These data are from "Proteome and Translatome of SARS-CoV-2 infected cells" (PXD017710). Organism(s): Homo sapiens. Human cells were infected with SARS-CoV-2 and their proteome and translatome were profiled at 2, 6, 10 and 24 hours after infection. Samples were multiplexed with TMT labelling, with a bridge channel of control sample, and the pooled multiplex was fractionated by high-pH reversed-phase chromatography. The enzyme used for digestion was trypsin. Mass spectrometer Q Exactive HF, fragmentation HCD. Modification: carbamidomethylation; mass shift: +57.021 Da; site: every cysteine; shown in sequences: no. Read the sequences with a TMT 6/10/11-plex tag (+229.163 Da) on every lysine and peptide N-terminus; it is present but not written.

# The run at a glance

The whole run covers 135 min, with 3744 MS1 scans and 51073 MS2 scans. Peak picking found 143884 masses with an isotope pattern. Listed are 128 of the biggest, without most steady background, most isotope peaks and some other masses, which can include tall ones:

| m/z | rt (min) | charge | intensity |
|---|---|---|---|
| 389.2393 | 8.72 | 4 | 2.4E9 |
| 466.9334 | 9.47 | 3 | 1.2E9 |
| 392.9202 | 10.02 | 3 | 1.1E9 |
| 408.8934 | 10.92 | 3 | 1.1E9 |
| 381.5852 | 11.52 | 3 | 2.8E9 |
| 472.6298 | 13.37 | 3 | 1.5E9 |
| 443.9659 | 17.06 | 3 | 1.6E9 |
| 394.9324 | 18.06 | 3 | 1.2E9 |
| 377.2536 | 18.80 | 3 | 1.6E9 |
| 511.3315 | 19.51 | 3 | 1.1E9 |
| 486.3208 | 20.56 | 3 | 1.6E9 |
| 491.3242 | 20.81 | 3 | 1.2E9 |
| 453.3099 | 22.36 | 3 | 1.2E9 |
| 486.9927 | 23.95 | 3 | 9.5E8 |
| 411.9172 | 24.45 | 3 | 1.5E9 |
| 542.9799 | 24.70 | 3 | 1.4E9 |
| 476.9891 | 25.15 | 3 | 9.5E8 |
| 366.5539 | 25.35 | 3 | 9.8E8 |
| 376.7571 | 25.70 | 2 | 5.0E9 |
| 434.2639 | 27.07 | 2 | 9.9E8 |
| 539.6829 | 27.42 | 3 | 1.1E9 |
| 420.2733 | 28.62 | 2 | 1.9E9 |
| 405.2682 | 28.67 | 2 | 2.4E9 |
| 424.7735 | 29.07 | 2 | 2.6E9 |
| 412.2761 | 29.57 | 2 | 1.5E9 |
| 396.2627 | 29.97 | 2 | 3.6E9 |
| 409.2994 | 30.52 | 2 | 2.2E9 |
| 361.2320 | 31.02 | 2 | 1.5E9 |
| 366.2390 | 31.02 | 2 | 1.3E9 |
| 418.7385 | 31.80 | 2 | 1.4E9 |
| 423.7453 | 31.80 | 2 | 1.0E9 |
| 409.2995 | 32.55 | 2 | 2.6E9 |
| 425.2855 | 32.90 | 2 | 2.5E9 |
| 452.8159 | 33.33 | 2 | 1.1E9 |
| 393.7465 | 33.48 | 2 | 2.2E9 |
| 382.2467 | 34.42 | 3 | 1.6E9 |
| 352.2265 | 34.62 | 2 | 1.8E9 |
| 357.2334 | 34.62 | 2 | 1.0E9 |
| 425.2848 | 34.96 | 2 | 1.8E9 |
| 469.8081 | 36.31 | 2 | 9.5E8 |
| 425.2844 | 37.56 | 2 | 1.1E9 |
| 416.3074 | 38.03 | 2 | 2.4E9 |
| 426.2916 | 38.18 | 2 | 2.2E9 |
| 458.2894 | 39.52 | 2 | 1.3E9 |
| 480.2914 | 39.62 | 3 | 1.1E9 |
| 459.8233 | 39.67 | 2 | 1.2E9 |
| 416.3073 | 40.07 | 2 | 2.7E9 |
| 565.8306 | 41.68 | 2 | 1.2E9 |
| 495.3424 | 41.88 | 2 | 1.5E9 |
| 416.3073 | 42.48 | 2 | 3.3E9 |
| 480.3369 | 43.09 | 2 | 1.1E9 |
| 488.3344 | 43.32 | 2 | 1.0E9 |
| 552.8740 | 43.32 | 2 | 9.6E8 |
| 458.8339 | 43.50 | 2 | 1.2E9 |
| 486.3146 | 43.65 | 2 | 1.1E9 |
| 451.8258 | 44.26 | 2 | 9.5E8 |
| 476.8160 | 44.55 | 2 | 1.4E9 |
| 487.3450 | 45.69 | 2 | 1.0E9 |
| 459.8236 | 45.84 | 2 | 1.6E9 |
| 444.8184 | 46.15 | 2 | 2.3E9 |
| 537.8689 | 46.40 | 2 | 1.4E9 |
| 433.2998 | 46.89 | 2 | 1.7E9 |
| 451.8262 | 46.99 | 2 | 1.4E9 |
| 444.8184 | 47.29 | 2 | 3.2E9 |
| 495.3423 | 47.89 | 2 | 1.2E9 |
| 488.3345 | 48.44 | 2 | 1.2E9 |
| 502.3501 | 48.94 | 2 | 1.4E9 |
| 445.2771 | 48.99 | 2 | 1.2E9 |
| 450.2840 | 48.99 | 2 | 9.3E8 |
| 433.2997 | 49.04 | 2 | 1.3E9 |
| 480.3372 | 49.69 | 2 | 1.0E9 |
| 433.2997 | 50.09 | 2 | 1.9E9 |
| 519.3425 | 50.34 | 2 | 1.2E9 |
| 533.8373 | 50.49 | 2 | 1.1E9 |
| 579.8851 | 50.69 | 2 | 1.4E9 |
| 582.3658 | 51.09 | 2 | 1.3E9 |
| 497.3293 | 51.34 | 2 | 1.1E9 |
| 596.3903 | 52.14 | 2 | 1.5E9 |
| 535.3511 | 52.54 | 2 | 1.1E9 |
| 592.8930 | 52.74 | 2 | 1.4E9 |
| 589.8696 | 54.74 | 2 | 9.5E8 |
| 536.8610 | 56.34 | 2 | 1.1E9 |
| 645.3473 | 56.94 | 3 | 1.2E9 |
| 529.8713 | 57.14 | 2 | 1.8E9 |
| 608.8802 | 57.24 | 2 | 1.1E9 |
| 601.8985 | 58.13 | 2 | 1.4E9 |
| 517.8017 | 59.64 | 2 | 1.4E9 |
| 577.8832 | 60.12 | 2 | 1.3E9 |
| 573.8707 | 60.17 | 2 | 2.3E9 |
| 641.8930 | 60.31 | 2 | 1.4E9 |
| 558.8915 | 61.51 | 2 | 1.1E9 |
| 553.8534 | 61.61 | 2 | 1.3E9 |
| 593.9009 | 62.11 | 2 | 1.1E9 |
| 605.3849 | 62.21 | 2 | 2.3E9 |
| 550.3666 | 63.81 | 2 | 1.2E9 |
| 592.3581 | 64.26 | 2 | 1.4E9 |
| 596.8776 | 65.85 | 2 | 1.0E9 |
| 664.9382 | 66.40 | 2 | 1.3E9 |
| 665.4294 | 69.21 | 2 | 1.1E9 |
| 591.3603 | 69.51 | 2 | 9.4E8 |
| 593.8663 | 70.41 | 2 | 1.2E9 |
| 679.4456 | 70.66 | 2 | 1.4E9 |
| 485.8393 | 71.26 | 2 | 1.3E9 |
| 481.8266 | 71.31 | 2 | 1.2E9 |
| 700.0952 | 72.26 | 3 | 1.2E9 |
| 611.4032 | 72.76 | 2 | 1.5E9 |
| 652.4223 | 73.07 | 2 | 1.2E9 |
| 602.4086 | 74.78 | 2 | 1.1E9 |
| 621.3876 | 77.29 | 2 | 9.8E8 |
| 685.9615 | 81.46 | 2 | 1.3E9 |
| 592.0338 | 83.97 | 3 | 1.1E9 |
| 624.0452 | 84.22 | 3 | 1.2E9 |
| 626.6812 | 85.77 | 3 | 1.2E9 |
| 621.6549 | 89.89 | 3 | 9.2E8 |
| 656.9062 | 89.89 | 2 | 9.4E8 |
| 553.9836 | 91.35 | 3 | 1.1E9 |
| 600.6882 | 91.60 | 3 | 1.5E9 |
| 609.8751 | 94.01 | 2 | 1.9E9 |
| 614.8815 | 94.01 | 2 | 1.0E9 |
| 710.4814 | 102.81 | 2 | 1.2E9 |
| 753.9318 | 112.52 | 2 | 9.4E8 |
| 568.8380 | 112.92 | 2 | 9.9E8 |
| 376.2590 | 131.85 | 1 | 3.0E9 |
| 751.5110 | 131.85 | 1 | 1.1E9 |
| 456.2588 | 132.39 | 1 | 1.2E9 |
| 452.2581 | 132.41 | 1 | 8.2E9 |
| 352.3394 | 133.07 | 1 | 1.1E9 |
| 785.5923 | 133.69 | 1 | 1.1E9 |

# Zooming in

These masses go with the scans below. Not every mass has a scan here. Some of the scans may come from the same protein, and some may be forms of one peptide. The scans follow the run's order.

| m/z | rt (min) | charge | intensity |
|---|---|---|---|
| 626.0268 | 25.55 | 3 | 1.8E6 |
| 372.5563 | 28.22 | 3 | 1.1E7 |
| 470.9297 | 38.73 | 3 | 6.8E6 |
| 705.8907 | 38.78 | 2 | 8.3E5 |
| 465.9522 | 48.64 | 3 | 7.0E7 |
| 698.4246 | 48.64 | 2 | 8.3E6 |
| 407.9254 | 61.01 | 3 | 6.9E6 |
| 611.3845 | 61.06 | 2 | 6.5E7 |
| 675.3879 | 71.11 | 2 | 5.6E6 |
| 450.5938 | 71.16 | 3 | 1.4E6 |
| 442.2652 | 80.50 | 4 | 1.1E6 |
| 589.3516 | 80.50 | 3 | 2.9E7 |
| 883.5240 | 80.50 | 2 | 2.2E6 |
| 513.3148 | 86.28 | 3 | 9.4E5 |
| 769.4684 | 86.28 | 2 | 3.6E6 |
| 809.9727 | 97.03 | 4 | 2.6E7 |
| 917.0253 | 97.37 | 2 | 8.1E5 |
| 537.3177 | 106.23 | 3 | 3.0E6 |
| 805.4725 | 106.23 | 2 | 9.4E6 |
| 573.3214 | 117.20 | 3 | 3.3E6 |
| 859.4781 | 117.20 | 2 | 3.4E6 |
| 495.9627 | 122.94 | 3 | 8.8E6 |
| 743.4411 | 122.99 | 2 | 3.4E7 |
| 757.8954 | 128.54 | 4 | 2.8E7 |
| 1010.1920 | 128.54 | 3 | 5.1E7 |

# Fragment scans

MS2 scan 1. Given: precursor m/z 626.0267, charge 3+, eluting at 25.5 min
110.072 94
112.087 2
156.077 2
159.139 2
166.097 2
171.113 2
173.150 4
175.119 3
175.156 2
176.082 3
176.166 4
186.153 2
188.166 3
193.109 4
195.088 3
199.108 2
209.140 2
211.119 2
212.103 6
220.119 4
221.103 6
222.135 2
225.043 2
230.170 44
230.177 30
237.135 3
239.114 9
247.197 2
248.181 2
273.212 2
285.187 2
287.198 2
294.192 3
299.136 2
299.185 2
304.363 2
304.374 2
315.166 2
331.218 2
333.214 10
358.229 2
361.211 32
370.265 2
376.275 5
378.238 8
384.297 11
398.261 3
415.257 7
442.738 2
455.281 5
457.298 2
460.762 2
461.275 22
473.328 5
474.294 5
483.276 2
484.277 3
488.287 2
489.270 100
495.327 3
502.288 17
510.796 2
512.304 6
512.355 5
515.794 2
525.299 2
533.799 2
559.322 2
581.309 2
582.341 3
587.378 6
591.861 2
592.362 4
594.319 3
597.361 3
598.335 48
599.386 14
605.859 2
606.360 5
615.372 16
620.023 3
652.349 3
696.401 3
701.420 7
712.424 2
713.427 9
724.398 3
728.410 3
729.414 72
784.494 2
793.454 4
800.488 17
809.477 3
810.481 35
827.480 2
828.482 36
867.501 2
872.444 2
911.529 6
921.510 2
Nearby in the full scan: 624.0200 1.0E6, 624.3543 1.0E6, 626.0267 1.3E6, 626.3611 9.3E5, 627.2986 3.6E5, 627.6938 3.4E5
Match: no reliable match

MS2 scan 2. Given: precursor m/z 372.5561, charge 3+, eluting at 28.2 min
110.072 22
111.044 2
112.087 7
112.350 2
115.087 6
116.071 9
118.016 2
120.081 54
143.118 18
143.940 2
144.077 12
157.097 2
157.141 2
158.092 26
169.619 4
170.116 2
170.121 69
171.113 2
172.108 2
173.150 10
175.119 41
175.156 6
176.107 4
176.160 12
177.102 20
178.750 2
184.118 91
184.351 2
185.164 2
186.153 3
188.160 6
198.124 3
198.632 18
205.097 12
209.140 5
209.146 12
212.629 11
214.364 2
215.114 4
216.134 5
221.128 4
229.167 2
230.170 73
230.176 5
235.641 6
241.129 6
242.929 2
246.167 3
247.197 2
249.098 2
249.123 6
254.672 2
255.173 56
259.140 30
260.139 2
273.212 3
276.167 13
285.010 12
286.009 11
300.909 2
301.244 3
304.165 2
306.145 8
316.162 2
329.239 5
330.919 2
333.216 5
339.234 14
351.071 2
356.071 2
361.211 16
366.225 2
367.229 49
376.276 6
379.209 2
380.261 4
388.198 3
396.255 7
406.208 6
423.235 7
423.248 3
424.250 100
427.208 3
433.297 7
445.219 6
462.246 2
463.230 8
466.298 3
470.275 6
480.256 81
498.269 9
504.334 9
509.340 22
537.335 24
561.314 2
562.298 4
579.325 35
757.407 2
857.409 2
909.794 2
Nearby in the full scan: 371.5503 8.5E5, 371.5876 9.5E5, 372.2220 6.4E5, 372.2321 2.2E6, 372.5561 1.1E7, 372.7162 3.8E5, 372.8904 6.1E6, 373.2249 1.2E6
Match: HGIVGFTR (99%)
Protein: 15-hydroxyprostaglandin dehydrogenase [NAD(+)] (HPGD, P15428)
Peak assignments:
* 175.119 = y1
* 276.167 = y2
* 423.235 = y3
* 480.256 = y4
* 579.325 = y5
* 367.229 = b1
* 184.118 = b1(2+)
* 424.250 = b2
* 212.629 = b2(2+)
* 537.335 = b3
* 158.092 = y1-17
* 259.140 = y2-17
* 406.208 = y3-17
* 462.246 = y4-18
* 463.230 = y4-17
* 561.314 = y5-18
* 562.298 = y5-17
* 339.234 = a1
* 396.255 = a2
* 509.340 = a3
* 143.118 = internal GI-28
* 157.097 = internal VG
* 171.113 = internal GI
* 177.102 = internal GF-28
* 205.097 = internal GF
* 221.128 = internal FT-28
* 249.123 = internal FT
* 304.165 = internal VGF
* 306.145 = internal GFT
* 110.072 = imm H
* 112.087 = imm R-17
* 120.081 = imm F
* 230.170 = tag ion

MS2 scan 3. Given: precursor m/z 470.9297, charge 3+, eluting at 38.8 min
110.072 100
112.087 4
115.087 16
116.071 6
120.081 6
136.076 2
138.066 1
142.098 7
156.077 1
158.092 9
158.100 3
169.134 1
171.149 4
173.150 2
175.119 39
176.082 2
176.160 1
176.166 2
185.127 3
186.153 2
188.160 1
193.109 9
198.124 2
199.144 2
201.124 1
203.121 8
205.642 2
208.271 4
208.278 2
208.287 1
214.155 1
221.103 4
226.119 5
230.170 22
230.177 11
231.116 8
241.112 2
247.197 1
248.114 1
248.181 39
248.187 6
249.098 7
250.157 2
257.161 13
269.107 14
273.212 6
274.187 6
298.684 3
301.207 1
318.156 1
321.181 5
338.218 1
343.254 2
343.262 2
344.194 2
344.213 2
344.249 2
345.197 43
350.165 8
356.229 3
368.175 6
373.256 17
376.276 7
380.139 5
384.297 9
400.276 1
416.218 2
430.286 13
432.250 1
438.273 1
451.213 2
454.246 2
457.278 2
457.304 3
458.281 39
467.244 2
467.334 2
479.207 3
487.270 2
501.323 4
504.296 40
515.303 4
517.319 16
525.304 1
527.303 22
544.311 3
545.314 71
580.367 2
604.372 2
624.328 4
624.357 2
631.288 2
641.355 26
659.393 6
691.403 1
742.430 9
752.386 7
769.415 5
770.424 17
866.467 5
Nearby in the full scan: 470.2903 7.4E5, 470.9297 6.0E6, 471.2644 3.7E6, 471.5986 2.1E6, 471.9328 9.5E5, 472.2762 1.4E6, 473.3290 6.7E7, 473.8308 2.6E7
Match: DLSPQHMVVR (99%)
Protein: Histidine--tRNA ligase, mitochondrial (HARS2, P49590)
Peak assignments:
* 175.119 = y1
* 274.187 = y2
* 373.256 = y3
* 504.296 = y4
* 641.355 = y5
* 321.181 = y5(2+)
* 769.415 = y6
* 866.467 = y7
* 345.197 = b1
* 458.281 = b2
* 545.314 = b3
* 770.424 = b5
* 454.246 = b6(2+)
* 158.092 = y1-17
* 257.161 = y2-17
* 356.229 = y3-17
* 487.270 = y4-17
* 624.328 = y5-17
* 752.386 = y6-17
* 527.303 = b3-18
* 624.357 = b4-18
* 430.286 = a2
* 517.319 = a3
* 742.430 = a5
* 171.149 = internal VV-28
* 198.124 = internal PQ-28
* 199.144 = internal VV
* 201.124 = internal LS
* 203.121 = internal MV-28
* 226.119 = internal PQ
* 231.116 = internal MV
* 241.112 = internal HM-28
* 269.107 = internal HM
* 368.175 = internal HMV
* 467.244 = internal HMVV
* 110.072 = imm H
* 112.087 = imm R-17
* 230.170 = tag ion

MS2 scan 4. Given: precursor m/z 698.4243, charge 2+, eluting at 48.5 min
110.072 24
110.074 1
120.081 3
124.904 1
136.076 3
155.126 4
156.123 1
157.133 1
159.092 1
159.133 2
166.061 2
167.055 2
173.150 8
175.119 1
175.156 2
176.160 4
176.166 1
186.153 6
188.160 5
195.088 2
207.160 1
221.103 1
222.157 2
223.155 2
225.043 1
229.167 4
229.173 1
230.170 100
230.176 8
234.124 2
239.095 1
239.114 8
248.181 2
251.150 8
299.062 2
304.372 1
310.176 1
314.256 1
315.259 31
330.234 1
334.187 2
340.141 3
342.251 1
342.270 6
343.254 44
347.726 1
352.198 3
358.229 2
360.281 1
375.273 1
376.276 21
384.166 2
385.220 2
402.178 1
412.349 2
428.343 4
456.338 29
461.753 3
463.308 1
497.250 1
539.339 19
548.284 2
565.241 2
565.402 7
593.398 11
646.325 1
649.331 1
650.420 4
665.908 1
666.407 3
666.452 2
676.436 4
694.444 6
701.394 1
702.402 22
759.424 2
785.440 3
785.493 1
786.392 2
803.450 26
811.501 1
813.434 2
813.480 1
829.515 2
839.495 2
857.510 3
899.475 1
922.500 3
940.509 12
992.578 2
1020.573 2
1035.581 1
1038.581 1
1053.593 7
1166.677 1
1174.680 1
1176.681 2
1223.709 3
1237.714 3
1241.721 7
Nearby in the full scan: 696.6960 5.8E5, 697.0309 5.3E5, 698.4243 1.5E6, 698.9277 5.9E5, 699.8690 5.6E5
Match: ILHTYYK (99%)
Protein: Eukaryotic translation initiation factor 3 subunit C-like protein (EIF3CL, B5ME19) (or a close relative)
Peak assignments:
* 376.276 = y1
* 539.339 = y2
* 702.402 = y3
* 803.450 = y4
* 940.509 = y5
* 1053.593 = y6
* 343.254 = b1
* 456.338 = b2
* 593.398 = b3
* 694.444 = b4
* 347.726 = b4(2+)
* 857.510 = b5
* 1020.573 = b6
* 785.440 = y4-18
* 922.500 = y5-18
* 461.753 = y5-18(2+)
* 1035.581 = y6-18
* 676.436 = b4-18
* 839.495 = b5-18
* 315.259 = a1
* 428.343 = a2
* 565.402 = a3
* 666.452 = a4
* 829.515 = a5
* 992.578 = a6
* 221.103 = internal HT-18
* 223.155 = internal LH-28
* 239.114 = internal HT
* 251.150 = internal LH
* 334.187 = internal LHT-18
* 352.198 = internal LHT
* 384.166 = internal HTY-18
* 402.178 = internal HTY
* 565.241 = internal HTYY
* 110.072 = imm H
* 136.076 = imm Y
* 230.170 = tag ion

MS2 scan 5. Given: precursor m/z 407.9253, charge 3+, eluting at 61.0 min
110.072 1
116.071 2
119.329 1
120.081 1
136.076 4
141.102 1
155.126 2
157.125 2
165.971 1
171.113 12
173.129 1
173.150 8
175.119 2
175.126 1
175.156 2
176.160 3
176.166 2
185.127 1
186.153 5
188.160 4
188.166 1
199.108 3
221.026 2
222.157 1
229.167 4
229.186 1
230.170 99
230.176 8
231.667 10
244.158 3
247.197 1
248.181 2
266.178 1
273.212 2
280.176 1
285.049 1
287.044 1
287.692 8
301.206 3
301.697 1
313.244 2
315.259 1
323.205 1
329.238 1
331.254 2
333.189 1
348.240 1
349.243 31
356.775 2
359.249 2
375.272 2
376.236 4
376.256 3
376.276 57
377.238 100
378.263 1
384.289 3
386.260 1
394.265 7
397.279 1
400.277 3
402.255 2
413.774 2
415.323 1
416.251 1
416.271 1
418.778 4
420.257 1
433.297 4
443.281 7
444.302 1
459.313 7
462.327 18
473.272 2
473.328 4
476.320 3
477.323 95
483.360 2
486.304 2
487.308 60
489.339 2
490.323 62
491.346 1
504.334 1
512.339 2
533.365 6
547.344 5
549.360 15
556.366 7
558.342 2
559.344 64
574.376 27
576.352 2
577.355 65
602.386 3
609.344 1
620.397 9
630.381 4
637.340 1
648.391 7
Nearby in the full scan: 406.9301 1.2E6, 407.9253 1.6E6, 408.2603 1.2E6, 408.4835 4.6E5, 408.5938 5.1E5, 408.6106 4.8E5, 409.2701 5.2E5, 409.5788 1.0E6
Match: FISAPTK (99%)
Protein: Procollagen galactosyltransferase 1 (COLGALT1, Q8NBJ5)
Peak assignments:
* 376.276 = y1
* 477.323 = y2
* 574.376 = y3
* 287.692 = y3(2+)
* 377.238 = b1
* 490.323 = b2
* 577.355 = b3
* 648.391 = b4
* 359.249 = y1-17
* 459.313 = y2-18
* 556.366 = y3-18
* 559.344 = b3-18
* 630.381 = b4-18
* 349.243 = a1
* 462.327 = a2
* 549.360 = a3
* 620.397 = a4
* 171.113 = internal PT-28
* 199.108 = internal PT
* 120.081 = imm F
* 230.170 = tag ion

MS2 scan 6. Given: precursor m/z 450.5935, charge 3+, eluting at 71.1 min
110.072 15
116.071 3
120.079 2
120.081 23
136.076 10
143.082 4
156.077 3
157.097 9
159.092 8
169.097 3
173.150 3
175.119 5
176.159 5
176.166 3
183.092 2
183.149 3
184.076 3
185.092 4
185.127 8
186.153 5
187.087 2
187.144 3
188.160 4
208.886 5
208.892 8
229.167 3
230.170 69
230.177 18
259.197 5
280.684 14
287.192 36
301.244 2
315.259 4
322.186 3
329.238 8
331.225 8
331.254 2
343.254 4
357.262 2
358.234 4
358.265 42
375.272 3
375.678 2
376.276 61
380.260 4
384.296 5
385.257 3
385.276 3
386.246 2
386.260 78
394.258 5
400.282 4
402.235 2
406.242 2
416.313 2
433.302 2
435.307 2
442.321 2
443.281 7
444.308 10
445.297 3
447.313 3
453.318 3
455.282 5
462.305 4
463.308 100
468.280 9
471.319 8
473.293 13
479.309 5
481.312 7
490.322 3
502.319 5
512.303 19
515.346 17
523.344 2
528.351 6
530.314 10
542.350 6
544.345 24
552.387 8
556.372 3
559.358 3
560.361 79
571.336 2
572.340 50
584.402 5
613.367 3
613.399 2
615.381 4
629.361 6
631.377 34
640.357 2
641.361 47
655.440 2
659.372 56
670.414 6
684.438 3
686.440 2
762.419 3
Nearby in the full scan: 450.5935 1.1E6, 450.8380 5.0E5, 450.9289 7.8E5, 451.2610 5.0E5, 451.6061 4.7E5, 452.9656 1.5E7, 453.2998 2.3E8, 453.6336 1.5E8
Match: GVWSMPSK (99%)
Protein: Palmitoyl-protein thioesterase ABHD10, mitochondrial (ABHD10, Q9NUJ1)
Peak assignments:
* 376.276 = y1
* 463.308 = y2
* 560.361 = y3
* 280.684 = y3(2+)
* 287.192 = b1
* 386.260 = b2
* 572.340 = b3
* 659.372 = b4
* 445.297 = y2-18
* 542.350 = y3-18
* 641.361 = b4-18
* 259.197 = a1
* 358.265 = a2
* 544.345 = a3
* 631.377 = a4
* 157.097 = internal PS-28
* 185.092 = internal PS
* 159.092 = imm W
* 230.170 = tag ion

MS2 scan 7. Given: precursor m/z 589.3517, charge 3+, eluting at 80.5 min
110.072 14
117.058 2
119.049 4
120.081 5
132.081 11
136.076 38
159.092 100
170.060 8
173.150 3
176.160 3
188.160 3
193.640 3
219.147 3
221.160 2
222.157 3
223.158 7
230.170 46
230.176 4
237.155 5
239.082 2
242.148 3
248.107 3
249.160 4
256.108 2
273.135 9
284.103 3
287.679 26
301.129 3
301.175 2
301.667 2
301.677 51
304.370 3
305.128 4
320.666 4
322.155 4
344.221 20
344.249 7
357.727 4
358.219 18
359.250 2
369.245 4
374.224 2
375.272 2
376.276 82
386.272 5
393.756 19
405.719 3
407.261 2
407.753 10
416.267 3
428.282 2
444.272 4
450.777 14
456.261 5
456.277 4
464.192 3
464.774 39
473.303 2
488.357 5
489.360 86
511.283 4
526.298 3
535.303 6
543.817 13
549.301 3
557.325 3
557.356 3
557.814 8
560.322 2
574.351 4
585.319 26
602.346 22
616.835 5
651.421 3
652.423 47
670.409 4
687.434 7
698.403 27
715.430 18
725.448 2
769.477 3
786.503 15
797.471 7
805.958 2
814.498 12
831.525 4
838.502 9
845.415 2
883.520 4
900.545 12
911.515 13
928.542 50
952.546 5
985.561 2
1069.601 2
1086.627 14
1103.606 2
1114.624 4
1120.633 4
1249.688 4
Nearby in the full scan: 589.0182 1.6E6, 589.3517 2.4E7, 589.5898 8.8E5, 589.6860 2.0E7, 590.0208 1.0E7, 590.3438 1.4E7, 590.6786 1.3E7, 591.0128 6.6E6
Match: RSELVNWYLK (99%)
Protein: DNA replication licensing factor MCM6 (MCM6, Q14566)
Peak assignments:
* 376.276 = y1
* 489.360 = y2
* 652.423 = y3
* 838.502 = y4
* 952.546 = y5
* 386.272 = b1
* 193.640 = b1(2+)
* 473.303 = b2
* 237.155 = b2(2+)
* 602.346 = b3
* 301.677 = b3(2+)
* 715.430 = b4
* 358.219 = b4(2+)
* 814.498 = b5
* 407.753 = b5(2+)
* 928.542 = b6
* 464.774 = b6(2+)
* 1114.624 = b7
* 557.814 = b7(2+)
* 359.250 = y1-17
* 456.277 = b2-17
* 585.319 = b3-17
* 698.403 = b4-17
* 797.471 = b5-17
* 911.515 = b6-17
* 456.261 = b6-17(2+)
* 549.301 = b7-17(2+)
* 574.351 = a3
* 687.434 = a4
* 786.503 = a5
* 900.545 = a6
* 1086.627 = a7
* 883.520 = precursor(2+)
* 273.135 = internal NW-28
* 301.129 = internal NW
* 464.192 = internal NWY
* 136.076 = imm Y
* 159.092 = imm W
* 230.170 = tag ion

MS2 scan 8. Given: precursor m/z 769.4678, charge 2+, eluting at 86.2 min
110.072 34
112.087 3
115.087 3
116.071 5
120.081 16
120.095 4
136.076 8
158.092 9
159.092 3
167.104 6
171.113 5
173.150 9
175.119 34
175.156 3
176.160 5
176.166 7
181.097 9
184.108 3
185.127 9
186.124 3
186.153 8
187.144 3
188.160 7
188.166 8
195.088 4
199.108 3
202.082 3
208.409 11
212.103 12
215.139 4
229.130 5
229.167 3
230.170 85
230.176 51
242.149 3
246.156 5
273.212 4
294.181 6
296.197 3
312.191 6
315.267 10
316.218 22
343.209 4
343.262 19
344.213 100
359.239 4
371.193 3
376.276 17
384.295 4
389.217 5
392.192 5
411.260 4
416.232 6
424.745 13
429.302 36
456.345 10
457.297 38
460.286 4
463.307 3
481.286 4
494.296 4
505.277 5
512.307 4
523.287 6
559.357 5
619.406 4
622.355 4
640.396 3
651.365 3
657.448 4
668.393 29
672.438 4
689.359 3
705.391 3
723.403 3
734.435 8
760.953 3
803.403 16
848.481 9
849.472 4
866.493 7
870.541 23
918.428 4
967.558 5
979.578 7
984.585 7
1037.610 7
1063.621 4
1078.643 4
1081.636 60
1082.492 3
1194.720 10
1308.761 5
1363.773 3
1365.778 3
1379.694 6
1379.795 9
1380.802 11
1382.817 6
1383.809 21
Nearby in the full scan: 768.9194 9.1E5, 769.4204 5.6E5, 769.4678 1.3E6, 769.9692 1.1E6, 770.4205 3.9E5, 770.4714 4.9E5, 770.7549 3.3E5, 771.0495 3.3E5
Match: NLPNPTLVTIAR (99%)
Protein: UPF0489 protein C5orf22 (C5orf22, Q49AR2)
Peak assignments:
* 175.119 = y1
* 246.156 = y2
* 359.239 = y3
* 460.286 = y4
* 559.357 = y5
* 672.438 = y6
* 870.541 = y8
* 984.585 = y9
* 1081.636 = y10
* 1194.720 = y11
* 344.213 = b1
* 457.297 = b2
* 668.393 = b4
* 866.493 = b6
* 979.578 = b7
* 1078.643 = b8
* 158.092 = y1-17
* 229.130 = y2-17
* 967.558 = y9-17
* 1063.621 = y10-18
* 651.365 = b4-17
* 848.481 = b6-18
* 849.472 = b6-17
* 316.218 = a1
* 429.302 = a2
* 640.396 = a4
* 760.953 = precursor-17(2+)
* 171.113 = internal PT-28
* 181.097 = internal PT-18
* 184.108 = internal PN-28
* 185.127 = internal IA
* 187.144 = internal TL-28
* 199.108 = internal PT
* 212.103 = internal PN
* 215.139 = internal TL
* 294.181 = internal PTL-18
* 312.191 = internal PTL
* 411.260 = internal PTLV
* 512.307 = internal PTLVT
* 523.287 = internal PNPTL
* 622.355 = internal PNPTLV
* 112.087 = imm R-17
* 230.170 = tag ion

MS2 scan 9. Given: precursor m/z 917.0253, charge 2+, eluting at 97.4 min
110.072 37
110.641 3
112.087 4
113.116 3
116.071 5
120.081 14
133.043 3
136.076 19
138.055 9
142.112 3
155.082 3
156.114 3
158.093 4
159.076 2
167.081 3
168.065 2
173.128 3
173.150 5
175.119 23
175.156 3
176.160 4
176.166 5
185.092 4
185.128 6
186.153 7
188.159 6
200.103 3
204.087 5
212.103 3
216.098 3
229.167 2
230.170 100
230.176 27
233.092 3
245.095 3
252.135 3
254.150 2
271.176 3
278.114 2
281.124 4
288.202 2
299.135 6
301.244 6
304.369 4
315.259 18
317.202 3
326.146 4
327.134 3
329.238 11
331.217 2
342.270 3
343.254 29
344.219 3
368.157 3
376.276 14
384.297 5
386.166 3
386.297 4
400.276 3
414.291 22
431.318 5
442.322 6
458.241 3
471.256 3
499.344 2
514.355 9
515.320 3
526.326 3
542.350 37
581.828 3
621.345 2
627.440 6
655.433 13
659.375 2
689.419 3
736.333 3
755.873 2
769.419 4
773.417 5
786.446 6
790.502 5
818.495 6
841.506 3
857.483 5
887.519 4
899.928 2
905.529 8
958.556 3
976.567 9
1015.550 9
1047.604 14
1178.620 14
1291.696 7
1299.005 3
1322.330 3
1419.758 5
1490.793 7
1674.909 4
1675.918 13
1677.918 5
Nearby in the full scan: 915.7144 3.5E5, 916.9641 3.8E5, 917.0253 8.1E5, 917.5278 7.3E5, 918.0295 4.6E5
Match: LAQLYSAAPSNSLIR (99%)
Protein: Transient receptor potential cation channel subfamily M member 4 (TRPM4, Q8TD43)
Peak assignments:
* 175.119 = y1
* 288.202 = y2
* 786.446 = y7
* 857.483 = y8
* 1015.550 = y10
* 1178.620 = y11
* 1291.696 = y12
* 1419.758 = y13
* 1490.793 = y14
* 343.254 = b1
* 414.291 = b2
* 542.350 = b3
* 655.433 = b4
* 818.495 = b5
* 905.529 = b6
* 976.567 = b7
* 1047.604 = b8
* 158.093 = y1-17
* 271.176 = y2-17
* 769.419 = y7-17
* 887.519 = b6-18
* 958.556 = b7-18
* 315.259 = a1
* 386.297 = a2
* 514.355 = a3
* 627.440 = a4
* 790.502 = a5
* 281.124 = internal PSN-18
* 299.135 = internal PSN
* 386.166 = internal PSNS
* 112.087 = imm R-17
* 136.076 = imm Y
* 230.170 = tag ion

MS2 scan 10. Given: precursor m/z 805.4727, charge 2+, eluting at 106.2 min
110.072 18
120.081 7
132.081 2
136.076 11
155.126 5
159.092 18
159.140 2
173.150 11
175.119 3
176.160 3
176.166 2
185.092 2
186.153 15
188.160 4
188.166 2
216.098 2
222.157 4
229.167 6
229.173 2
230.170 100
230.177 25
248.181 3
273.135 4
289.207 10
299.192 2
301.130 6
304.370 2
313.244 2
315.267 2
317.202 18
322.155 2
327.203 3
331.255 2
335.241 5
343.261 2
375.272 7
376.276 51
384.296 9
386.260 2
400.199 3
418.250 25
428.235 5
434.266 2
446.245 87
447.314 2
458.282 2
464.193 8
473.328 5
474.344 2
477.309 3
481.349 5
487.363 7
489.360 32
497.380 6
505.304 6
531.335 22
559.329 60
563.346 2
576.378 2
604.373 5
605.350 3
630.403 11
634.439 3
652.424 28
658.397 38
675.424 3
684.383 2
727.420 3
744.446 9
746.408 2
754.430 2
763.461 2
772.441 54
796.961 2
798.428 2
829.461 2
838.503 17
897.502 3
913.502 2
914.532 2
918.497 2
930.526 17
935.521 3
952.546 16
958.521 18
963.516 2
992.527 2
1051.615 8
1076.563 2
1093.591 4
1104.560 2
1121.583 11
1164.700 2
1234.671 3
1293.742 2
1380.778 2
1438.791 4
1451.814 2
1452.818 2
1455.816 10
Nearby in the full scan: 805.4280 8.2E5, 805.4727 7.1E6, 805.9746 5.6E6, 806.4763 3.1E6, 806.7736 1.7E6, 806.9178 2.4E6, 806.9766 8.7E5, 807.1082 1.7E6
Relative to scan 7, the neutral mass is about 156.10 Da lighter. The peaks in common include that scan's y1, y2, y3, y4 and y5. Moved by the same mass: that scan's b2 to 317.202 (b1 here), b3 to 446.245 (b2 here), b4 to 559.329 (b3 here), b5 to 658.397 (b4 here), b6 to 772.441 (b5 here).
Match: SELVNWYLK (99%)
Protein: DNA replication licensing factor MCM6 (MCM6, Q14566)
Peak assignments:
* 376.276 = y1
* 489.360 = y2
* 652.424 = y3
* 838.503 = y4
* 952.546 = y5
* 1051.615 = y6
* 1164.700 = y7
* 1293.742 = y8
* 317.202 = b1
* 446.245 = b2
* 559.329 = b3
* 658.397 = b4
* 772.441 = b5
* 958.521 = b6
* 1121.583 = b7
* 1234.671 = b8
* 935.521 = y5-17
* 428.235 = b2-18
* 754.430 = b5-18
* 1104.560 = b7-17
* 289.207 = a1
* 418.250 = a2
* 531.335 = a3
* 630.403 = a4
* 744.446 = a5
* 930.526 = a6
* 1093.591 = a7
* 796.961 = precursor-17(2+)
* 273.135 = internal NW-28
* 301.130 = internal NW
* 327.203 = internal LVN
* 400.199 = internal VNW
* 464.193 = internal NWY
* 136.076 = imm Y
* 159.092 = imm W
* 230.170 = tag ion

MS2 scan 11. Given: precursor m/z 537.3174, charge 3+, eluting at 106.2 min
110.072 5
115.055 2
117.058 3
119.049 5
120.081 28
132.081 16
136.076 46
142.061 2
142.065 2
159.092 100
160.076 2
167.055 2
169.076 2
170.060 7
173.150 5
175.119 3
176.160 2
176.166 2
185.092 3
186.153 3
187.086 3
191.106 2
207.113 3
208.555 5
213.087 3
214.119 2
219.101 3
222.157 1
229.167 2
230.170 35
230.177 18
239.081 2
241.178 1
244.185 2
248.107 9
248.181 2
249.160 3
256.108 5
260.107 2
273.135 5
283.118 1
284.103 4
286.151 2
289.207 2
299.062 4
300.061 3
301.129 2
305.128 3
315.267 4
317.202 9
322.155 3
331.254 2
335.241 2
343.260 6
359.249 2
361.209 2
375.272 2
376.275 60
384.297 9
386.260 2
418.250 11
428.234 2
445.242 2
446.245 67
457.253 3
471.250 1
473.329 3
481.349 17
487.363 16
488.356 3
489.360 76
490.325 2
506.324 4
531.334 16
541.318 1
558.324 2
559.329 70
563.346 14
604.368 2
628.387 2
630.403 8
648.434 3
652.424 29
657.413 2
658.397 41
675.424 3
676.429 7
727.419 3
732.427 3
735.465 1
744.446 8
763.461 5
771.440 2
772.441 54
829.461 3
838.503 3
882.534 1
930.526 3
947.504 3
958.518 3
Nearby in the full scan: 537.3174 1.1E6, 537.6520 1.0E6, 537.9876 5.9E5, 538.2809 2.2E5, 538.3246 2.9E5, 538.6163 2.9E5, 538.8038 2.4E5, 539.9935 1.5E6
Same neutral mass as scan 10, in a different charge state and at about the same time. Shared peaks include scan 10's b3, b4, b5, b6, y1, y2, y3 and y4.
Match: SELVNWYLK (99%)
Protein: DNA replication licensing factor MCM6 (MCM6, Q14566)
Peak assignments:
* 376.275 = y1
* 489.360 = y2
* 652.424 = y3
* 838.503 = y4
* 317.202 = b1
* 446.245 = b2
* 559.329 = b3
* 658.397 = b4
* 772.441 = b5
* 958.518 = b6
* 359.249 = y1-17
* 428.234 = b2-18
* 541.318 = b3-18
* 289.207 = a1
* 418.250 = a2
* 531.334 = a3
* 630.403 = a4
* 744.446 = a5
* 930.526 = a6
* 214.119 = internal VN
* 273.135 = internal NW-28
* 301.129 = internal NW
* 136.076 = imm Y
* 159.092 = imm W
* 230.170 = tag ion

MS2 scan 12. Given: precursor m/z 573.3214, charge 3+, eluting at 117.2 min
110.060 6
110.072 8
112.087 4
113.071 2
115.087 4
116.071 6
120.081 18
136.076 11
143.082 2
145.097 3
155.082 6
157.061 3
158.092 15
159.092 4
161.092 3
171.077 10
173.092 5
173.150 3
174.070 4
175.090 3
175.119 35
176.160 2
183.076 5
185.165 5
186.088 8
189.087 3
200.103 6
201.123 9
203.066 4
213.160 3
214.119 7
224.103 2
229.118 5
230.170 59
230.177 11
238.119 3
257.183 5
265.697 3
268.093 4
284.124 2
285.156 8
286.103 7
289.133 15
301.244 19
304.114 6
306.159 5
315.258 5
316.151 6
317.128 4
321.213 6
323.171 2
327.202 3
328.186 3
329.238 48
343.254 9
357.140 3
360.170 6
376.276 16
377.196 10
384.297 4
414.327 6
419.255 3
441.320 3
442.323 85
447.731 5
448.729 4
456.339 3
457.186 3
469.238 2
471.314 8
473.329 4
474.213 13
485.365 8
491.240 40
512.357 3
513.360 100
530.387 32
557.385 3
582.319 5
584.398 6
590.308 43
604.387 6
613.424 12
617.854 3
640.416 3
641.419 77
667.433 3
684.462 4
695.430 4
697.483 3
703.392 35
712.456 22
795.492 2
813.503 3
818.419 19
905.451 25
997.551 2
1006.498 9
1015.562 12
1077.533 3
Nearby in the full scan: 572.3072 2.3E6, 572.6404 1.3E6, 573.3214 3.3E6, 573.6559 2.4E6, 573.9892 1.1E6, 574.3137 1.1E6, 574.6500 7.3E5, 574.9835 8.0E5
Match: VLAQATSDLVNAMR (99%)
Protein: Talin-2 (TLN2, Q9Y4G6)
Peak assignments:
* 175.119 = y1
* 306.159 = y2
* 377.196 = y3
* 491.240 = y4
* 590.308 = y5
* 703.392 = y6
* 818.419 = y7
* 905.451 = y8
* 1006.498 = y9
* 1077.533 = y10
* 329.238 = b1
* 442.323 = b2
* 513.360 = b3
* 641.419 = b4
* 712.456 = b5
* 813.503 = b6
* 1015.562 = b8
* 158.092 = y1-17
* 289.133 = y2-17
* 360.170 = y3-17
* 474.213 = y4-17
* 695.430 = b5-17
* 795.492 = b6-18
* 997.551 = b8-18
* 301.244 = a1
* 414.327 = a2
* 485.365 = a3
* 613.424 = a4
* 684.462 = a5
* 145.097 = internal AT-28
* 155.082 = internal AT-18
* 161.092 = internal TS-28
* 171.077 = internal TS-18
* 173.092 = internal AT
* 185.165 = internal LV-28
* 186.088 = internal NA
* 189.087 = internal TS
* 200.103 = internal AQ
* 201.123 = internal DL-28
* 203.066 = internal SD
* 213.160 = internal LV
* 214.119 = internal VN
* 229.118 = internal DL
* 285.156 = internal VNA
* 286.103 = internal TSD-18
* 304.114 = internal TSD
* 316.151 = internal SDL
* 317.128 = internal NAM
* 327.202 = internal LVN
* 328.186 = internal DLV
* 112.087 = imm R-17
* 230.170 = tag ion

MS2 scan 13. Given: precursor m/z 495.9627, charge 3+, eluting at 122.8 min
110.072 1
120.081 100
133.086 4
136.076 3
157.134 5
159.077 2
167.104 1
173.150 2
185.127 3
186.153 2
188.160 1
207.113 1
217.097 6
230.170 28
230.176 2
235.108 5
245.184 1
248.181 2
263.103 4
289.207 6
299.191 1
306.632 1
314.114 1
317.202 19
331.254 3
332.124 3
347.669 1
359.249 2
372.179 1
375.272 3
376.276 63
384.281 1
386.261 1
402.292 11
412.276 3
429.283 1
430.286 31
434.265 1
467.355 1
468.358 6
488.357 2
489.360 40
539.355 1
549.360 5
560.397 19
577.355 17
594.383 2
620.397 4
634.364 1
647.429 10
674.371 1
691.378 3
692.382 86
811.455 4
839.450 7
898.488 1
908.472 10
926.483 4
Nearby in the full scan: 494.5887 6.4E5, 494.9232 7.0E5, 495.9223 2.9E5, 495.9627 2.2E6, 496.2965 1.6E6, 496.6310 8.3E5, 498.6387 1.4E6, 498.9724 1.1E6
Match: SIFDFSALK (99%)
Protein: Phosphoglucomutase-1 (PGM1, P36871)
Peak assignments:
* 376.276 = y1
* 489.360 = y2
* 245.184 = y2(2+)
* 560.397 = y3
* 647.429 = y4
* 317.202 = b1
* 430.286 = b2
* 577.355 = b3
* 692.382 = b4
* 839.450 = b5
* 926.483 = b6
* 359.249 = y1-17
* 412.276 = b2-18
* 674.371 = b4-18
* 908.472 = b6-18
* 289.207 = a1
* 402.292 = a2
* 549.360 = a3
* 811.455 = a5
* 898.488 = a6
* 157.134 = internal AL-28
* 159.077 = internal SA
* 185.127 = internal AL
* 207.113 = internal FS-28
* 217.097 = internal FS-18
* 235.108 = internal FS
* 263.103 = internal FD
* 120.081 = imm F
* 230.170 = tag ion

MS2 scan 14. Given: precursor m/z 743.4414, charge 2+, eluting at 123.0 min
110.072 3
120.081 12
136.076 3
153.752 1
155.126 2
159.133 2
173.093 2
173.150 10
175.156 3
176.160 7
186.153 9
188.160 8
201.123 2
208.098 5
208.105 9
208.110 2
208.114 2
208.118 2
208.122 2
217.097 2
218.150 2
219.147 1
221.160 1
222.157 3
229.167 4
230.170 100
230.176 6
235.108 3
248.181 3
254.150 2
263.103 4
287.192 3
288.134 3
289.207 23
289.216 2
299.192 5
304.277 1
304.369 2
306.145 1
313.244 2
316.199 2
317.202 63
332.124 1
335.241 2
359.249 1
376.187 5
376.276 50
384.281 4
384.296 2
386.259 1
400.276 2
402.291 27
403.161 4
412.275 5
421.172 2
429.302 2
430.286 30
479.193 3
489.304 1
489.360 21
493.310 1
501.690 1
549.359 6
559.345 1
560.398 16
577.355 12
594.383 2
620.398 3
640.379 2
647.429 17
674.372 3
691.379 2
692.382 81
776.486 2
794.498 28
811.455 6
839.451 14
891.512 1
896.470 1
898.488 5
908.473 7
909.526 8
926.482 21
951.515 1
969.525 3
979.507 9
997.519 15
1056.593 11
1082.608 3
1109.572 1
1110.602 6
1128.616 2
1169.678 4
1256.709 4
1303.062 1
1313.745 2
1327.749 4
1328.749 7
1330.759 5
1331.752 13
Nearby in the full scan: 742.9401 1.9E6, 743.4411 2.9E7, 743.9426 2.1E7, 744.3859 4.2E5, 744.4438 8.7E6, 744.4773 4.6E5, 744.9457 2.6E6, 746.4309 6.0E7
Same neutral mass as scan 13, in a different charge state and at about the same time. Recurring here: scan 13's b3, b4, b5, b6, y1, y2, y3 and y4.
Match: SIFDFSALK (99%)
Protein: Phosphoglucomutase-1 (PGM1, P36871)
Peak assignments:
* 376.276 = y1
* 489.360 = y2
* 560.398 = y3
* 647.429 = y4
* 794.498 = y5
* 909.526 = y6
* 1056.593 = y7
* 1169.678 = y8
* 317.202 = b1
* 430.286 = b2
* 577.355 = b3
* 692.382 = b4
* 839.451 = b5
* 926.482 = b6
* 997.519 = b7
* 1110.602 = b8
* 359.249 = y1-17
* 776.486 = y5-18
* 891.512 = y6-18
* 412.275 = b2-18
* 559.345 = b3-18
* 674.372 = b4-18
* 908.473 = b6-18
* 979.507 = b7-18
* 289.207 = a1
* 402.291 = a2
* 549.359 = a3
* 811.455 = a5
* 898.488 = a6
* 969.525 = a7
* 1082.608 = a8
* 217.097 = internal FS-18
* 235.108 = internal FS
* 263.103 = internal FD
* 288.134 = internal FSA-18
* 306.145 = internal FSA
* 376.187 = internal IFD
* 421.172 = internal DFSA
* 120.081 = imm F
* 230.170 = tag ion

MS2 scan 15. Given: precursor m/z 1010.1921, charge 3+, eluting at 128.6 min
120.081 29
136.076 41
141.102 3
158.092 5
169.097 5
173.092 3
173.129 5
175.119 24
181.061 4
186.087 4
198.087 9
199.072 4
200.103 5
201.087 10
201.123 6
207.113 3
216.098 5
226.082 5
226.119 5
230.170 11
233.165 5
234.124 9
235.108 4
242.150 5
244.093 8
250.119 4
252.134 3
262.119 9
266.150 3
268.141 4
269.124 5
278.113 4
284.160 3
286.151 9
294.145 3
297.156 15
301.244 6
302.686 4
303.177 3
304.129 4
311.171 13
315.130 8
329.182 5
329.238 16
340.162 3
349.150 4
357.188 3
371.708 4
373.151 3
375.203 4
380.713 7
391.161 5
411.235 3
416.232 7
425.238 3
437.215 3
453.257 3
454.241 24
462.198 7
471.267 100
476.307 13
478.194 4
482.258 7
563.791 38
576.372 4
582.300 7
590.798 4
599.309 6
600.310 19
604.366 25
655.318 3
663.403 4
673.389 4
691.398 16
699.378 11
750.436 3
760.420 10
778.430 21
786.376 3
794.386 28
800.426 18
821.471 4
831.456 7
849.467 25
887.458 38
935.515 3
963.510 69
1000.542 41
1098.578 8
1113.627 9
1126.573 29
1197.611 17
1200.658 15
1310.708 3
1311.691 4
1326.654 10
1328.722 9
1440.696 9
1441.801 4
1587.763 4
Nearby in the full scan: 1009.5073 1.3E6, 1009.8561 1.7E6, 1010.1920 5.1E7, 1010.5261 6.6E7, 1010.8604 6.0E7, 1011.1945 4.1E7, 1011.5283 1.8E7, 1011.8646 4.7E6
Match: VFQSSANYAENFIQSIISTVEPAQR (99%)
Protein: Phosphoglucomutase-1 (PGM1, P36871)
Peak assignments:
* 175.119 = y1
* 303.177 = y2
* 471.267 = y4
* 600.310 = y5
* 699.378 = y6
* 800.426 = y7
* 887.458 = y8
* 1000.542 = y9
* 1113.627 = y10
* 1200.658 = y11
* 1328.722 = y12
* 1441.801 = y13
* 329.238 = b1
* 476.307 = b2
* 604.366 = b3
* 691.398 = b4
* 778.430 = b5
* 849.467 = b6
* 963.510 = b7
* 1126.573 = b8
* 1197.611 = b9
* 1326.654 = b10
* 1440.696 = b11
* 1587.763 = b12
* 158.092 = y1-17
* 286.151 = y2-17
* 357.188 = y3-17
* 453.257 = y4-18
* 454.241 = y4-17
* 582.300 = y5-18
* 1310.708 = y12-18
* 1311.691 = y12-17
* 673.389 = b4-18
* 760.420 = b5-18
* 831.456 = b6-18
* 301.244 = a1
* 576.372 = a3
* 663.403 = a4
* 750.436 = a5
* 821.471 = a6
* 935.515 = a7
* 1098.578 = a8
* 141.102 = internal PA-28
* 169.097 = internal PA
* 173.092 = internal AE-28
* 173.129 = internal SI-28
* 186.087 = internal AN
* 198.087 = internal QS-18
* 200.103 = internal AQ
* 201.087 = internal AE
* 201.123 = internal SI
* 207.113 = internal YA-28
* 216.098 = internal QS
* 226.082 = internal EN-18
* 234.124 = internal NF-28
* 235.108 = internal YA
* 242.150 = internal IQ
* 244.093 = internal EN
* 250.119 = internal NY-28
* 262.119 = internal NF
* 278.113 = internal NY
* 297.156 = internal PAQ
* 311.171 = internal IQS-18
* 315.130 = internal AEN
* 329.182 = internal IQS
* 349.150 = internal ANY
* 373.151 = internal ENF-18
* 375.203 = internal NFI
* 391.161 = internal ENF
* 462.198 = internal AENF
* 478.194 = internal NYAE
* 120.081 = imm F
* 136.076 = imm Y
* 230.170 = tag ion

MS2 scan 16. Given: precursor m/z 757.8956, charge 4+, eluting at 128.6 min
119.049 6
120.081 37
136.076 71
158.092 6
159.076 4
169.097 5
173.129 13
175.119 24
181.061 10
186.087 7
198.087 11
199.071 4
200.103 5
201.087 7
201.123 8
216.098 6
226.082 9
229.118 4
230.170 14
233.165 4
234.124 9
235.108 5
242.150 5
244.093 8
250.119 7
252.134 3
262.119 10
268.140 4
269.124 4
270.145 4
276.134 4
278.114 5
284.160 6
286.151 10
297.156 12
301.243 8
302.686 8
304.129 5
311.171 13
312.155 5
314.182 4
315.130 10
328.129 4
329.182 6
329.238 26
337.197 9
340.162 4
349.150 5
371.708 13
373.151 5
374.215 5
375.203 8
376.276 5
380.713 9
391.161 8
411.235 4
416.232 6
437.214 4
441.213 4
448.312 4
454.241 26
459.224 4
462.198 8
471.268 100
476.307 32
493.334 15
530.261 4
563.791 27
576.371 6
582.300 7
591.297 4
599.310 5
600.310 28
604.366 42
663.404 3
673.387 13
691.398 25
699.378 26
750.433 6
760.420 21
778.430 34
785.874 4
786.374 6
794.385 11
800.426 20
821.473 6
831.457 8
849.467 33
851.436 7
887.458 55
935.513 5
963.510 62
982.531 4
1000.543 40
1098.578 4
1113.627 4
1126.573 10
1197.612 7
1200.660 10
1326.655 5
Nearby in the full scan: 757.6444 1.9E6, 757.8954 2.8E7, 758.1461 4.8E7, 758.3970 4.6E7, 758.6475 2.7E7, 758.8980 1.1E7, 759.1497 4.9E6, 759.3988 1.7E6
Same neutral mass as scan 15, in a different charge state and at about the same time. Recurring here: scan 15's y4, y5, y6, y7, y8, y9, y10 and y11.
Match: VFQSSANYAENFIQSIISTVEPAQR (99%)
Protein: Phosphoglucomutase-1 (PGM1, P36871)
Peak assignments:
* 175.119 = y1
* 374.215 = y3
* 471.268 = y4
* 600.310 = y5
* 699.378 = y6
* 800.426 = y7
* 887.458 = y8
* 1000.543 = y9
* 1113.627 = y10
* 1200.660 = y11
* 329.238 = b1
* 476.307 = b2
* 604.366 = b3
* 691.398 = b4
* 778.430 = b5
* 849.467 = b6
* 963.510 = b7
* 1126.573 = b8
* 1197.612 = b9
* 1326.655 = b10
* 158.092 = y1-17
* 286.151 = y2-17
* 454.241 = y4-17
* 582.300 = y5-18
* 982.531 = y9-18
* 673.387 = b4-18
* 760.420 = b5-18
* 831.457 = b6-18
* 301.243 = a1
* 448.312 = a2
* 576.371 = a3
* 663.404 = a4
* 750.433 = a5
* 821.473 = a6
* 935.513 = a7
* 1098.578 = a8
* 159.076 = internal SA
* 169.097 = internal PA
* 173.129 = internal SI-28
* 186.087 = internal AN
* 198.087 = internal QS-18
* 200.103 = internal AQ
* 201.087 = internal AE
* 201.123 = internal SI
* 216.098 = internal QS
* 226.082 = internal EN-18
* 229.118 = internal VE
* 234.124 = internal NF-28
* 235.108 = internal YA
* 242.150 = internal IQ
* 244.093 = internal EN
* 250.119 = internal NY-28
* 262.119 = internal NF
* 276.134 = internal FQ
* 278.114 = internal NY
* 297.156 = internal PAQ
* 311.171 = internal IQS-18
* 315.130 = internal AEN
* 329.182 = internal IQS
* 349.150 = internal ANY
* 373.151 = internal ENF-18
* 375.203 = internal NFI
* 391.161 = internal ENF
* 462.198 = internal AENF
* 120.081 = imm F
* 136.076 = imm Y
* 230.170 = tag ion

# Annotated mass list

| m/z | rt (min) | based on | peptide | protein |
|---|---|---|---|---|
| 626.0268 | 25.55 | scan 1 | not assigned | - |
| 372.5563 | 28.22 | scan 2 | HGIVGFTR | HPGD |
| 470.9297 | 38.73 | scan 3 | DLSPQHMVVR | HARS2 |
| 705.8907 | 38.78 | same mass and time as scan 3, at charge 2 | DLSPQHMVVR | HARS2 |
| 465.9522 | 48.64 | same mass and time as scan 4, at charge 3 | ILHTYYK | EIF3CL (or a close relative) |
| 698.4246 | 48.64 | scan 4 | ILHTYYK | EIF3CL (or a close relative) |
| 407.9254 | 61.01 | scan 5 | FISAPTK | COLGALT1 |
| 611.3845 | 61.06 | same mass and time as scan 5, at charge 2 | FISAPTK | COLGALT1 |
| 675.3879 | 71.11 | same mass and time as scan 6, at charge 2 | GVWSMPSK | ABHD10 |
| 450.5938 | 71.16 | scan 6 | GVWSMPSK | ABHD10 |
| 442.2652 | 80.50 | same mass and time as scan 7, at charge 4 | RSELVNWYLK | MCM6 |
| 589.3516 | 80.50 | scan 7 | RSELVNWYLK | MCM6 |
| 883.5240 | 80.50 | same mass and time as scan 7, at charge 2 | RSELVNWYLK | MCM6 |
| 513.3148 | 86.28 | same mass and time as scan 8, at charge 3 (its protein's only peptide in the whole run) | NLPNPTLVTIAR | C5orf22 (rests on one peptide) |
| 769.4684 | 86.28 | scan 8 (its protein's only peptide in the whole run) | NLPNPTLVTIAR | C5orf22 (rests on one peptide) |
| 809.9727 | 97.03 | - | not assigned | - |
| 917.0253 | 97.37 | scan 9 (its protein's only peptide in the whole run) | LAQLYSAAPSNSLIR | TRPM4 (rests on one peptide) |
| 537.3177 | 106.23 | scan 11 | SELVNWYLK | MCM6 |
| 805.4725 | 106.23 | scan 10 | SELVNWYLK | MCM6 |
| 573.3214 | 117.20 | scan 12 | VLAQATSDLVNAMR | TLN2 |
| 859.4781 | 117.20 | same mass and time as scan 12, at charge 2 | VLAQATSDLVNAMR | TLN2 |
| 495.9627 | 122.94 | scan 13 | SIFDFSALK | PGM1 |
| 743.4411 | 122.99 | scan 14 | SIFDFSALK | PGM1 |
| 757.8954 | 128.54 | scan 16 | VFQSSANYAENFIQSIISTVEPAQR | PGM1 |
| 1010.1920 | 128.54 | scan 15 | VFQSSANYAENFIQSIISTVEPAQR | PGM1 |

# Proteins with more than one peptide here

- Scans 7, 10 and 11: 2 peptides of DNA replication licensing factor MCM6 (MCM6, Q14566). These scans cover residues 745-754 of its 821 residues.
- Scans 13, 14, 15 and 16: 2 peptides of Phosphoglucomutase-1 (PGM1, P36871). These scans cover residues 28-52 and 201-209 of its 562 residues.